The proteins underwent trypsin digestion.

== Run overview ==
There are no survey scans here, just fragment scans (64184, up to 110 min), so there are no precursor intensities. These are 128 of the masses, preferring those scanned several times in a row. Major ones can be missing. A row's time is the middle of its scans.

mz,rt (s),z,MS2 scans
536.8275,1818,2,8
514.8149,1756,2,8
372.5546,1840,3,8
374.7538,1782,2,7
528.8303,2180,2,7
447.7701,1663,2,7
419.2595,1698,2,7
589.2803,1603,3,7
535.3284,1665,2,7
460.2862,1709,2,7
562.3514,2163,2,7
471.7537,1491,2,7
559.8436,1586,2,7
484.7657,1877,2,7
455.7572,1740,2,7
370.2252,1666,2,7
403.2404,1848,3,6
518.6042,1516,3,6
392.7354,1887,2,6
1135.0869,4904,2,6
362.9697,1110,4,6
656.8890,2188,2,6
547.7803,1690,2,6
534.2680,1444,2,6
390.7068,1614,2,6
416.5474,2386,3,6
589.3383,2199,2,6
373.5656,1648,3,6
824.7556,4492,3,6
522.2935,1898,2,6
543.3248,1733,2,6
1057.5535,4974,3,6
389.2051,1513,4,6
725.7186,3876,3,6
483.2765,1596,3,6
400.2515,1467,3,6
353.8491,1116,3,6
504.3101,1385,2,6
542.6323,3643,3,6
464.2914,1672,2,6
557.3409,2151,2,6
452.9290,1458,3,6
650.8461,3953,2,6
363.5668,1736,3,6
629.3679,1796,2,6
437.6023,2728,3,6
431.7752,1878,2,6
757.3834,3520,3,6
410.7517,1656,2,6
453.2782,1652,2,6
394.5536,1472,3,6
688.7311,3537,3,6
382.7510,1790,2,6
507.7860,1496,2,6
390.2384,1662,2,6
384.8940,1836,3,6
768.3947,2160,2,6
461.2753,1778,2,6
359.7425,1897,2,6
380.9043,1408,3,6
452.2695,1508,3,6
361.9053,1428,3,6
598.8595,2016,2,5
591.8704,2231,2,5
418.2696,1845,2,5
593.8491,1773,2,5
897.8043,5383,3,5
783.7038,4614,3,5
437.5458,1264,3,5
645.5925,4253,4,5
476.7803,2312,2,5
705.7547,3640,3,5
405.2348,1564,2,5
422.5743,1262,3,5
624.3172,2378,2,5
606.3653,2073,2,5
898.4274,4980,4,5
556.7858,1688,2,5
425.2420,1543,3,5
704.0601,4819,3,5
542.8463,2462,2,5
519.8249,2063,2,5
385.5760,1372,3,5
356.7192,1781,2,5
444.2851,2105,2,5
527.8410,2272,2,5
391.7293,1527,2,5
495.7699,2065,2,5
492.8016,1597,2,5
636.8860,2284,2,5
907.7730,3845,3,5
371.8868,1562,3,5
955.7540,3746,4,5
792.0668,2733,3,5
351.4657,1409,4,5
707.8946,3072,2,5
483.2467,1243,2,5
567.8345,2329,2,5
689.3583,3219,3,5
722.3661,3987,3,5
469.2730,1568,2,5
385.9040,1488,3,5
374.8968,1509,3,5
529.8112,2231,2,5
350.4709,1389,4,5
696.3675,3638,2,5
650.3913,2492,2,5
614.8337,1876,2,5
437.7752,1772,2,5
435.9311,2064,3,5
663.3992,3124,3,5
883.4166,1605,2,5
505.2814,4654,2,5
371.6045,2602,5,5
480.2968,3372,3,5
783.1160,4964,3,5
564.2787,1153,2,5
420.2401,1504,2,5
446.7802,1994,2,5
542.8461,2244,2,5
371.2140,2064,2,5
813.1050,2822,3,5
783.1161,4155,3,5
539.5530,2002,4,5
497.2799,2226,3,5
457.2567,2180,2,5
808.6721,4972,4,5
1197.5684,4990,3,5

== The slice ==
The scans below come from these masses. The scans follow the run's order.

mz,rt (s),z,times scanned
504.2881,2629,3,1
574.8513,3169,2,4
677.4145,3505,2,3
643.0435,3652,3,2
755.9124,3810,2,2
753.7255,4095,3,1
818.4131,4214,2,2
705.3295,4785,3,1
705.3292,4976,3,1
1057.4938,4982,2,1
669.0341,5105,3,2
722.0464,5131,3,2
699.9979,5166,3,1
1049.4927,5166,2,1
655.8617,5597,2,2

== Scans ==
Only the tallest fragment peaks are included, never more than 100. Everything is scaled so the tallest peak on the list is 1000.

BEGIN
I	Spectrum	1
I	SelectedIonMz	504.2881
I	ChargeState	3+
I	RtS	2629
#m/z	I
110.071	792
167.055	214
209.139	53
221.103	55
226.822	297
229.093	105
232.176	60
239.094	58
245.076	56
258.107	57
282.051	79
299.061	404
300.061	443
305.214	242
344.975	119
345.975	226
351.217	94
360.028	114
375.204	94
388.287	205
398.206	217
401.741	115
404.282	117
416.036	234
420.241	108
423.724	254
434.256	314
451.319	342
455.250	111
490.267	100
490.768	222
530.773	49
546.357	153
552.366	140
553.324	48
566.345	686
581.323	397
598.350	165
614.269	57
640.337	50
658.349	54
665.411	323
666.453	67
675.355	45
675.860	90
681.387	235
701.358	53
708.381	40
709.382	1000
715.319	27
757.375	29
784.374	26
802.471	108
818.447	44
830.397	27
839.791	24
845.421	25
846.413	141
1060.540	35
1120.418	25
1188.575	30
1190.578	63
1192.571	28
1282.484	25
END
Fragment ions:
m/z 451.319: y1
m/z 566.345: y2
m/z 665.411: y3
m/z 802.471: y4
m/z 401.741: y4^2+
m/z 434.256: b1
m/z 581.323: b2
m/z 709.382: b3
m/z 423.724: b4^2+
m/z 1060.540: b6
m/z 530.773: b6^2+
m/z 553.324: a2
m/z 681.387: a3
m/z 110.071: immonium H
m/z 305.214: whole tag
Top hit: (tmtpro)-EFQHVDK(tmtpro) (very high, 99%)

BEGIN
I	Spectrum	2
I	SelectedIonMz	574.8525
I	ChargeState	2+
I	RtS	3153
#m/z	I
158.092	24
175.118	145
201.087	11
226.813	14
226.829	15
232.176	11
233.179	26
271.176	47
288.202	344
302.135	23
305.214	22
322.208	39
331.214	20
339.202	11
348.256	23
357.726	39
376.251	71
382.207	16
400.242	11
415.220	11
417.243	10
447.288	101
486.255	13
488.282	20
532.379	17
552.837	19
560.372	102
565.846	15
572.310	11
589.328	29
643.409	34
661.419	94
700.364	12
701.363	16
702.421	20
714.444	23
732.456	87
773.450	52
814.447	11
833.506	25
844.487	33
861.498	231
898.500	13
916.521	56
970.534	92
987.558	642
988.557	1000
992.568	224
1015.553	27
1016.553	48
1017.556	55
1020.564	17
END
Fragment ions:
m/z 175.118: y1
m/z 288.202: y2
m/z 417.243: y3
m/z 488.282: y4
m/z 589.328: y5
m/z 773.450: y7
m/z 376.251: b1
m/z 447.288: b2
m/z 560.372: b3
m/z 661.419: b4
m/z 732.456: b5
m/z 861.498: b6
m/z 158.092: y1-NH3
m/z 271.176: y2-NH3
m/z 643.409: b4-H2O
m/z 714.444: b5-H2O
m/z 348.256: a1
m/z 532.379: a3
m/z 833.506: a6
m/z 565.846: precursor-H2O^2+
m/z 302.135: int TAE
m/z 415.220: int ITAE
m/z 305.214: whole tag
Top hit: (tmtpro)-AAITAEIR (high, 95%)

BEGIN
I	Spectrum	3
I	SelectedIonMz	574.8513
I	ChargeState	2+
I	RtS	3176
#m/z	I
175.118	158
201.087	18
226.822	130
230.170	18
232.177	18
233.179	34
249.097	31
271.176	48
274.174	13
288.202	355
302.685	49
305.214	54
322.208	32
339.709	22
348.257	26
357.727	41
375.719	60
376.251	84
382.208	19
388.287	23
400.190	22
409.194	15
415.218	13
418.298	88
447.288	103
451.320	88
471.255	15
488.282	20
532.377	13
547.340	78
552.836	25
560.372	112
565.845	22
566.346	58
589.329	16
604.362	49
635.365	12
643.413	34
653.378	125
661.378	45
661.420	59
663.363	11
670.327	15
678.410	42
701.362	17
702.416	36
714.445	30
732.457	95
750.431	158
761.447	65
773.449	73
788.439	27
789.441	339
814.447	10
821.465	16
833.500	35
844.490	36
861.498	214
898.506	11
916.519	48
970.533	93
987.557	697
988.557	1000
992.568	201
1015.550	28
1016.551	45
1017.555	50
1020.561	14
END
The same precursor as scan 2 and at about the same time. The peaks in common include that scan's b4, b5, b6, y1, y2, y4, y5 and y7.
Fragment ions:
m/z 175.118: y1
m/z 288.202: y2
m/z 488.282: y4
m/z 589.329: y5
m/z 702.416: y6
m/z 773.449: y7
m/z 376.251: b1
m/z 447.288: b2
m/z 560.372: b3
m/z 661.420: b4
m/z 732.457: b5
m/z 861.498: b6
m/z 271.176: y2-NH3
m/z 471.255: y4-NH3
m/z 643.413: b4-H2O
m/z 714.445: b5-H2O
m/z 348.257: a1
m/z 532.377: a3
m/z 833.500: a6
m/z 565.845: precursor-H2O^2+
m/z 415.218: int ITAE
m/z 305.214: whole tag
Top hit: (tmtpro)-AAITAEIR (high, 95%)

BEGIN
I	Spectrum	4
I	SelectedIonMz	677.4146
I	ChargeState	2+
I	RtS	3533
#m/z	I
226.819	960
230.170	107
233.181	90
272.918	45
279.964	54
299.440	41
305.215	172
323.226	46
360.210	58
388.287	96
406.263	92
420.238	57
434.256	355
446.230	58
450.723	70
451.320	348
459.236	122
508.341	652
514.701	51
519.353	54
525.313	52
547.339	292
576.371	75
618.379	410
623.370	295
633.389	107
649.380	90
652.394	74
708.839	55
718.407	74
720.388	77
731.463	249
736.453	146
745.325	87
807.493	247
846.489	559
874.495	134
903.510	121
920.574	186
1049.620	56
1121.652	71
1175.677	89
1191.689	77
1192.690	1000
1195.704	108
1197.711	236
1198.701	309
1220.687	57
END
Fragment ions:
m/z 451.320: y1
m/z 508.341: y2
m/z 623.370: y3
m/z 736.453: y4
m/z 807.493: y5
m/z 920.574: y6
m/z 434.256: b1
m/z 547.339: b2
m/z 618.379: b3
m/z 731.463: b4
m/z 846.489: b5
m/z 903.510: b6
m/z 406.263: a1
m/z 305.215: whole tag
Top hit: (tmtpro)-Q(deam)LALDGK(tmtpro) (low, 50%); or (tmtpro)-Q(deam)LAIDGK(tmtpro) (low, 50%)
These differ only by I and L, which have the same mass.

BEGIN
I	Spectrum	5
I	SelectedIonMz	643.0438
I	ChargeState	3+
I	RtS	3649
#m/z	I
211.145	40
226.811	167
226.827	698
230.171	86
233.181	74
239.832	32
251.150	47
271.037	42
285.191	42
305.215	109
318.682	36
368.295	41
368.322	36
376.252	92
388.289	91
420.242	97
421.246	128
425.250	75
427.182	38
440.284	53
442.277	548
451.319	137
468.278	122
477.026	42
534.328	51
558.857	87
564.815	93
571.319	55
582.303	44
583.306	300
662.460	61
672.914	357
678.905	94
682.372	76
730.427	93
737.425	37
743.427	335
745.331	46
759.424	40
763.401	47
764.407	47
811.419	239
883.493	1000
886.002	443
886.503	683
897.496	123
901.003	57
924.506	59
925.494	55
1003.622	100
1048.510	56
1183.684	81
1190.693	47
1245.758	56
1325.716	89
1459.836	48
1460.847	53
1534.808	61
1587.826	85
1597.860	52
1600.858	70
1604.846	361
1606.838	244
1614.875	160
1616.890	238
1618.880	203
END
Fragment ions:
m/z 442.277: y4
m/z 571.319: y5
m/z 1003.622: y6
m/z 558.857: y7^2+
m/z 1245.758: y8
m/z 672.914: y9^2+
m/z 1459.836: y10
m/z 730.427: y10^2+
m/z 468.278: b1
m/z 583.306: b2
m/z 682.372: b3
m/z 811.419: b4
m/z 924.506: b5
m/z 678.905: b6^2+
m/z 743.427: b7^2+
m/z 425.250: y4-NH3
m/z 440.284: a1
m/z 305.215: whole tag
m/z 1460.847: y10 iso1
Top hit: (tmtpro)-YDVEIK(tmtpro)EPIGR (very high, 99%)

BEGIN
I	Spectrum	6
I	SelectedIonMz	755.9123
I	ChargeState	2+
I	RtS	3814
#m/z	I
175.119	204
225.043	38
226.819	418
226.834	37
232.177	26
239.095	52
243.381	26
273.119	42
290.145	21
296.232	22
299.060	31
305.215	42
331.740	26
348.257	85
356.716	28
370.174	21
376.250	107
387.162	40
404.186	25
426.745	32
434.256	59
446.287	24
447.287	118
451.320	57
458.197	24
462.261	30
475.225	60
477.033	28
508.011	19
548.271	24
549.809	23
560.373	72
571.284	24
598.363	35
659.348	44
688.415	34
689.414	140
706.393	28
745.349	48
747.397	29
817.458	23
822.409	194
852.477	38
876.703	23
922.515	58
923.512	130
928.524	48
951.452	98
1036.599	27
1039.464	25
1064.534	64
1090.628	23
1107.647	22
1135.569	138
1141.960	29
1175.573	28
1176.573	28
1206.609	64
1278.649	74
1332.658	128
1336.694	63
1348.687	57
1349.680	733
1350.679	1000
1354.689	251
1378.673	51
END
Fragment ions:
m/z 175.119: y1
m/z 290.145: y2
m/z 404.186: y3
m/z 475.225: y4
m/z 659.348: y6
m/z 822.409: y7
m/z 951.452: y8
m/z 1064.534: y9
m/z 1135.569: y10
m/z 376.250: b1
m/z 447.287: b2
m/z 560.373: b3
m/z 689.414: b4
m/z 852.477: b5
m/z 923.512: b6
m/z 1036.599: b7
m/z 1336.694: b10
m/z 273.119: y2-NH3
m/z 387.162: y3-NH3
m/z 458.197: y4-NH3
m/z 571.284: y5-NH3
m/z 348.257: a1
m/z 747.397: precursor-NH3^2+
m/z 305.215: whole tag
Top hit: (tmtpro)-AAIEYAIANDR (very high, 99%)

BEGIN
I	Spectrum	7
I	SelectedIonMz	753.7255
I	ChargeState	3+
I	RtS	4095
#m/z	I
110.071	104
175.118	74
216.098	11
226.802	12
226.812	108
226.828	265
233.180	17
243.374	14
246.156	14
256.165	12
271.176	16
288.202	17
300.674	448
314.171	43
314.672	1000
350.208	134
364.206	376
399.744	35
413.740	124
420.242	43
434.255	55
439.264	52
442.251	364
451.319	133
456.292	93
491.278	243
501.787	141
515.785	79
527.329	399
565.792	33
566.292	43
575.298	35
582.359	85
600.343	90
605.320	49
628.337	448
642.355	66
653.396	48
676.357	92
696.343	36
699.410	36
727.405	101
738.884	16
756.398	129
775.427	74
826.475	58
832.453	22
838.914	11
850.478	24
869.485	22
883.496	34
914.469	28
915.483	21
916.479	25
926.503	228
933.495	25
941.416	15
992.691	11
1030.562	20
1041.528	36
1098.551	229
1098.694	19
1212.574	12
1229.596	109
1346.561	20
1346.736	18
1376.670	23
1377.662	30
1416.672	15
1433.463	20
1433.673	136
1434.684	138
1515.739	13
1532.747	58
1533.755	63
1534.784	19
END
Fragment ions:
m/z 175.118: y1
m/z 288.202: y2
m/z 456.292: y4
m/z 527.329: y5
m/z 642.355: y6
m/z 756.398: y7
m/z 869.485: y8
m/z 926.503: y9
m/z 1041.528: y10
m/z 1098.551: y11
m/z 1229.596: y12
m/z 1376.670: y13
m/z 1433.673: y14
m/z 1532.747: y15
m/z 434.255: b1
m/z 491.278: b2
m/z 628.337: b3
m/z 314.672: b3^2+
m/z 727.405: b4
m/z 364.206: b4^2+
m/z 826.475: b5
m/z 413.740: b5^2+
m/z 883.496: b6
m/z 442.251: b6^2+
m/z 1030.562: b7
m/z 515.785: b7^2+
m/z 271.176: y2-NH3
m/z 439.264: y4-NH3
m/z 1212.574: y12-NH3
m/z 600.343: a3
m/z 699.410: a4
m/z 256.165: int VVG
m/z 110.071: immonium H
m/z 1377.662: y13 iso1
m/z 1434.684: y14 iso1
m/z 1533.755: y15 iso1
Top hit: (tmtpro)-EGHVVGFMGDGINDAPALR (high, 90%)

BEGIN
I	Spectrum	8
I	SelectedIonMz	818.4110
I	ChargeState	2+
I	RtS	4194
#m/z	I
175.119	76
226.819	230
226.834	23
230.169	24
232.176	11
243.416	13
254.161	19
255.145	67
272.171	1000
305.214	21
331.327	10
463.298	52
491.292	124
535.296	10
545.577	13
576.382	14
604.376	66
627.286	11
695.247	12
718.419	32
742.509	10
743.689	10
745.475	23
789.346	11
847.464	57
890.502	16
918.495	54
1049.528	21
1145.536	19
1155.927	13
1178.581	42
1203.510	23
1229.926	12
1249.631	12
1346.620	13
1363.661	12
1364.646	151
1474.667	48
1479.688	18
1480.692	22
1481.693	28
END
Fragment ions:
m/z 175.119: y1
m/z 272.171: y2
m/z 789.346: y7
m/z 491.292: b1
m/z 604.376: b2
m/z 718.419: b3
m/z 847.464: b4
m/z 918.495: b5
m/z 1049.528: b6
m/z 1178.581: b7
m/z 1364.646: b9
m/z 254.161: y2-H2O
m/z 255.145: y2-NH3
m/z 1346.620: b9-H2O
m/z 463.298: a1
m/z 576.382: a2
m/z 890.502: a5
m/z 305.214: whole tag
Top hit: (tmtpro)-WINEAMEADPR (very high, 99%)

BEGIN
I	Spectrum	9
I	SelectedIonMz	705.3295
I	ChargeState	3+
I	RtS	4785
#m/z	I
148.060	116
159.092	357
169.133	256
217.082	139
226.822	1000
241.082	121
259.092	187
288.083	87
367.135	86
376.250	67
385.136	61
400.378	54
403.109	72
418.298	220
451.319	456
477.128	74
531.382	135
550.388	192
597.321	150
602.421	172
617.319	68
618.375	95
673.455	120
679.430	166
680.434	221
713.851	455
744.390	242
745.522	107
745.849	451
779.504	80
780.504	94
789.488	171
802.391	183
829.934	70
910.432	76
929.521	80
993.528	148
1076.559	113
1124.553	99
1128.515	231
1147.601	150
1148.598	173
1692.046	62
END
Fragment ions:
m/z 148.060: y1
m/z 376.250: b1
m/z 618.375: b3
m/z 993.528: b6
m/z 1124.553: b7
m/z 745.849: b11^2+
m/z 802.391: b12^2+
m/z 259.092: y2-H2O
m/z 929.521: b6-CH4SO
m/z 910.432: b14-H2O^2+
Top hit: (tmtpro)-ALEM(ox)IDMHGGDLFSEE (high, 90%)

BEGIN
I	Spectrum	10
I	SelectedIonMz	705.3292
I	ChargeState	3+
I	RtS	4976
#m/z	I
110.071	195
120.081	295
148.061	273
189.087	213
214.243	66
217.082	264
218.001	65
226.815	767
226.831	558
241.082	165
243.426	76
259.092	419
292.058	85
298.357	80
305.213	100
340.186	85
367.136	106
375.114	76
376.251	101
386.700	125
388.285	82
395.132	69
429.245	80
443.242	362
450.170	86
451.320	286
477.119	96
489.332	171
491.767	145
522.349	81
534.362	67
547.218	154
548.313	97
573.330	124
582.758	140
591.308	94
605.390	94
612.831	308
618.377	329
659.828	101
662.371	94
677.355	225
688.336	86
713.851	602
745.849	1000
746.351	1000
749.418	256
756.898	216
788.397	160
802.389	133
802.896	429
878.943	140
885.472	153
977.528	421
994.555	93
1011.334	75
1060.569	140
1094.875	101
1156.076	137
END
Same precursor as scan 9, but 3 min later. A modification may sit on another residue here, which would move the fragments between the two sites. The peaks in common include that scan's b1, b3, b11^2+, b12^2+ and y1.
Fragment ions:
m/z 148.061: y1
m/z 376.251: b1
m/z 489.332: b2
m/z 618.377: b3
m/z 749.418: b4
m/z 977.528: b6
m/z 659.828: b9^2+
m/z 688.336: b10^2+
m/z 745.849: b11^2+
m/z 802.389: b12^2+
m/z 259.092: y2-H2O
m/z 1060.569: b7-CH4SO
m/z 367.136: int HGGD
m/z 110.071: immonium H
m/z 120.081: immonium F
m/z 305.213: whole tag
m/z 746.351: b11^2+ iso1
Top hit: (tmtpro)-ALEMIDM(ox)HGGDLFSEE (very high, 99%)

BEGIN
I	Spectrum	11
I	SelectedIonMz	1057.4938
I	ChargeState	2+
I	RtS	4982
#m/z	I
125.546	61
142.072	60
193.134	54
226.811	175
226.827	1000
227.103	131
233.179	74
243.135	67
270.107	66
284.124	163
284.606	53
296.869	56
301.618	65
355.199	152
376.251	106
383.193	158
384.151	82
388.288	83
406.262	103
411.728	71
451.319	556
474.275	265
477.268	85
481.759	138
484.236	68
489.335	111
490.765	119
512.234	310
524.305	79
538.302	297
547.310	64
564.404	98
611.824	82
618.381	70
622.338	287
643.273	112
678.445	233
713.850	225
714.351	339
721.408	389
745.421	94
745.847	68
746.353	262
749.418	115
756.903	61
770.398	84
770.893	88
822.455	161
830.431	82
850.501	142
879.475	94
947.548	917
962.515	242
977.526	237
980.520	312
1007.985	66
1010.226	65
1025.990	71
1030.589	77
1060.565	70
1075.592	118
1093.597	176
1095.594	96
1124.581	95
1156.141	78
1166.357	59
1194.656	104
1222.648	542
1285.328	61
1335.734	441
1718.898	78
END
Same neutral mass as scan 9, in a different charge state, but 3 min later. A modification may sit on another residue here, which would move the fragments between the two sites. Recurring here: scan 9's b1, b3 and b11^2+.
Fragment ions:
m/z 376.251: b1
m/z 489.335: b2
m/z 618.381: b3
m/z 749.418: b4
m/z 977.526: b6
m/z 745.847: b11^2+
m/z 1060.565: b7-CH4SO
Top hit: (tmtpro)-ALEMIDM(ox)HGGDLFSEE (high, 90%)
Another precursor seems to contribute: (tmtpro)-TTDVTGTIELPEGVEMVM(ox)PGDNIK(tmtpro), 3+, precursor 1057.55. Ions: y1 451.319, y2 564.404, b3 622.338, y3 678.445, b4 721.408, b5 822.455, b6 879.475, y6 947.548, b7 980.520, b8 1093.597, b9 1222.648, b10 1335.734

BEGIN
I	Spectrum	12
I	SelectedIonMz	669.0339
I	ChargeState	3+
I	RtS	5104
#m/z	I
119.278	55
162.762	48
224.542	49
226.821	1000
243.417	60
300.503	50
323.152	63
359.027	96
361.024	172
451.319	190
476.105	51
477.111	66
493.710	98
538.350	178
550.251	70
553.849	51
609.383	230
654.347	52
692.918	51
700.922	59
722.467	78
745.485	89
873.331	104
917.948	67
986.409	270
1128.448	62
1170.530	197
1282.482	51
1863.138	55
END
Fragment ions:
m/z 451.319: y1
m/z 538.350: y2
m/z 609.383: y3
m/z 722.467: y4
m/z 873.331: b8
m/z 986.409: b9
m/z 493.710: b9^2+
m/z 550.251: b10^2+
m/z 1170.530: b11
Top hit: NDGRDADELLAILASK(tmtpro) (very high, 99%)

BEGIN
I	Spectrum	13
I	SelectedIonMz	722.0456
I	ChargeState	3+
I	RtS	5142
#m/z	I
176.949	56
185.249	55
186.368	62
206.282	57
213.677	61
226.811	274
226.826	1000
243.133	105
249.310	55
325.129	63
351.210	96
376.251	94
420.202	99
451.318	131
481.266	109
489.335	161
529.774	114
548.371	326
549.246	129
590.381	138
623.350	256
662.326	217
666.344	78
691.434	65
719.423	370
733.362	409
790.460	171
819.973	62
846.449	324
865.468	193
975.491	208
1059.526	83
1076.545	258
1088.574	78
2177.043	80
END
Fragment ions:
m/z 420.202: y3
m/z 549.246: y4
m/z 662.326: y5
m/z 733.362: y6
m/z 846.449: y7
m/z 975.491: y8
m/z 1088.574: y9
m/z 376.251: b1
m/z 489.335: b2
m/z 590.381: b3
m/z 719.423: b4
m/z 790.460: b5
m/z 1076.545: b8
m/z 1059.526: b8-NH3
m/z 691.434: a4
m/z 243.133: int IE
Top hit: (tmtpro)-ALTEANGDIELAIENMR (very high, 99%)

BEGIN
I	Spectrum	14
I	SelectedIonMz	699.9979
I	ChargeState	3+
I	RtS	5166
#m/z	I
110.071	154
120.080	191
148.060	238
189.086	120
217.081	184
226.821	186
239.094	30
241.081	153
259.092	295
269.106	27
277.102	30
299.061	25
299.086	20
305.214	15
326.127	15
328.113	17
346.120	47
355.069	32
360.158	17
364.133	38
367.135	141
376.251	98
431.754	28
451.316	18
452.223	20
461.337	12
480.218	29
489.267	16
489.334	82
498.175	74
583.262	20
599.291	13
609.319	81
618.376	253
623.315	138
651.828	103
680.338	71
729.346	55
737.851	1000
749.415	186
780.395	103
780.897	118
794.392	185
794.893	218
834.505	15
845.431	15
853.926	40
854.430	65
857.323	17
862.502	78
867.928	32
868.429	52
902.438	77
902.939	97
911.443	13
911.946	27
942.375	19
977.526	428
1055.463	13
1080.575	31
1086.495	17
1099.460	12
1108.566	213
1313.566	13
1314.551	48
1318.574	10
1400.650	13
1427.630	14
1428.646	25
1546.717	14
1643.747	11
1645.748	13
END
Compared with scan 10, the neutral mass is about 15.99 Da lighter. Recurring here: scan 10's b1, b2, b3, b4, b6 and y1. Moved by the same mass, divided by the ion's charge: scan 10's b9^2+ to 651.828, b10^2+ to 680.338, b11^2+ to 737.851, b12^2+ to 794.392.
Fragment ions:
m/z 148.060: y1
m/z 277.102: y2
m/z 364.133: y3
m/z 376.251: b1
m/z 489.334: b2
m/z 618.376: b3
m/z 749.415: b4
m/z 862.502: b5
m/z 977.526: b6
m/z 1108.566: b7
m/z 623.315: b8^2+
m/z 651.828: b9^2+
m/z 680.338: b10^2+
m/z 737.851: b11^2+
m/z 794.392: b12^2+
m/z 867.928: b13^2+
m/z 911.443: b14^2+
m/z 259.092: y2-H2O
m/z 346.120: y3-H2O
m/z 902.438: b14-H2O^2+
m/z 461.337: a2
m/z 834.505: a5
m/z 1080.575: a7
m/z 189.086: int SE-CO
m/z 217.081: int SE
m/z 269.106: int MH
m/z 326.127: int MHG
m/z 360.158: int MID
m/z 367.135: int HGGD
m/z 110.071: immonium H
m/z 120.080: immonium F
m/z 305.214: whole tag
m/z 794.893: b12^2+ iso1
m/z 868.429: b13^2+ iso1
m/z 902.939: b14-H2O^2+ iso1
m/z 911.946: b14^2+ iso1
Top hit: (tmtpro)-ALEMIDMHGGDLFSEE (very high, 99%)

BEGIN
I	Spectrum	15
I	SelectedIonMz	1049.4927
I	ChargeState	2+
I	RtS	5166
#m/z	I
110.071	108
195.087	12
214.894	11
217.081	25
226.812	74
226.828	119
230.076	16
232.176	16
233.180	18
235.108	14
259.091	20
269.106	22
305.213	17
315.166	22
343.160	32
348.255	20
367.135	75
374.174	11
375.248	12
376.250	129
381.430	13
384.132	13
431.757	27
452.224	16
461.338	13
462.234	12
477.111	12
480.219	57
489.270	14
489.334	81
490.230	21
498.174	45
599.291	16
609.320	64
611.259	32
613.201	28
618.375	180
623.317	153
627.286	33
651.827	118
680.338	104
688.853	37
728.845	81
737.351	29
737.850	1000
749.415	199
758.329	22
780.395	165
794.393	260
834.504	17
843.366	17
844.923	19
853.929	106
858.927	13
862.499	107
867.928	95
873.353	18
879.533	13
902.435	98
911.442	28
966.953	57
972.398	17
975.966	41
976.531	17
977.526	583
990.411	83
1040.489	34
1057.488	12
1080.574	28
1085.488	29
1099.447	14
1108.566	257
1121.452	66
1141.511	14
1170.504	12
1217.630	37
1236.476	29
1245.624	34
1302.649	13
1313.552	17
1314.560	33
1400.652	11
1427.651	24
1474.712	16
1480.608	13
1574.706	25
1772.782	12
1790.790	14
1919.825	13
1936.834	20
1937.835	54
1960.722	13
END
The same neutral mass as scan 14, in a different charge state and at about the same time. The peaks in common include scan 14's b7, b8^2+, b9^2+, b10^2+, b11^2+, b12^2+, b13^2+ and b14^2+.
Fragment ions:
m/z 990.411: y9
m/z 1121.452: y10
m/z 1236.476: y11
m/z 1480.608: y13
m/z 376.250: b1
m/z 489.334: b2
m/z 618.375: b3
m/z 749.415: b4
m/z 862.499: b5
m/z 977.526: b6
m/z 1108.566: b7
m/z 1245.624: b8
m/z 623.317: b8^2+
m/z 1302.649: b9
m/z 651.827: b9^2+
m/z 680.338: b10^2+
m/z 737.850: b11^2+
m/z 794.393: b12^2+
m/z 867.928: b13^2+
m/z 911.442: b14^2+
m/z 975.966: b15^2+
m/z 259.091: y2-H2O
m/z 972.398: y9-H2O
m/z 728.845: b11-H2O^2+
m/z 858.927: b13-H2O^2+
m/z 902.435: b14-H2O^2+
m/z 966.953: b15-H2O^2+
m/z 348.255: a1
m/z 461.338: a2
m/z 834.504: a5
m/z 1080.574: a7
m/z 1217.630: a8
m/z 1040.489: precursor-H2O^2+
m/z 195.087: int HG
m/z 217.081: int SE
m/z 230.076: int GGD
m/z 235.108: int FS
m/z 269.106: int MH
m/z 343.160: int GGDL
m/z 367.135: int HGGD
m/z 374.174: int LEM
m/z 384.132: int DMH
m/z 110.071: immonium H
m/z 305.213: whole tag
Top hit: (tmtpro)-ALEMIDMHGGDLFSEE (very high, 99%)

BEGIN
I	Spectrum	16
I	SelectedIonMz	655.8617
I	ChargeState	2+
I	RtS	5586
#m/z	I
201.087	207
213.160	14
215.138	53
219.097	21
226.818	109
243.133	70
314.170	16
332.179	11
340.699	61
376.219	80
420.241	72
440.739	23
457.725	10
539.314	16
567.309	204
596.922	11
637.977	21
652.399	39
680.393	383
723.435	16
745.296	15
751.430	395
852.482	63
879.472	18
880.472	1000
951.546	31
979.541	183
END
Fragment ions:
m/z 219.097: y2
m/z 332.179: y3
m/z 420.241: b1
m/z 567.309: b2
m/z 680.393: b3
m/z 751.430: b4
m/z 880.472: b5
m/z 979.541: b6
m/z 201.087: y2-H2O
m/z 314.170: y3-H2O
m/z 539.314: a2
m/z 652.399: a3
m/z 723.435: a4
m/z 852.482: a5
m/z 951.546: a6
m/z 213.160: int VL
m/z 215.138: int LE-CO
m/z 243.133: int LE
Top hit: (tmtpro)-DFLAEVLEA (very high, 99%)

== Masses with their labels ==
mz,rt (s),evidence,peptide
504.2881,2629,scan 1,(tmtpro)-EFQHVDK(tmtpro)
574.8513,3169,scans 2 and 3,(tmtpro)-AAITAEIR
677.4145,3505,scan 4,(tmtpro)-Q(deam)LALDGK(tmtpro) (I or L uncertain)
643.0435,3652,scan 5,(tmtpro)-YDVEIK(tmtpro)EPIGR
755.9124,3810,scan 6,(tmtpro)-AAIEYAIANDR
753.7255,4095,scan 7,(tmtpro)-EGHVVGFMGDGINDAPALR
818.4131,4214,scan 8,(tmtpro)-WINEAMEADPR
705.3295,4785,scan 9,(tmtpro)-ALEM(ox)IDMHGGDLFSEE
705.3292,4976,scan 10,(tmtpro)-ALEMIDM(ox)HGGDLFSEE
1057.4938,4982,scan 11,(tmtpro)-ALEMIDM(ox)HGGDLFSEE
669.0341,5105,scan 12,NDGRDADELLAILASK(tmtpro)
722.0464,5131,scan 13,(tmtpro)-ALTEANGDIELAIENMR
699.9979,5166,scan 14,(tmtpro)-ALEMIDMHGGDLFSEE
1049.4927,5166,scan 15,(tmtpro)-ALEMIDMHGGDLFSEE
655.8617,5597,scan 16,(tmtpro)-DFLAEVLEA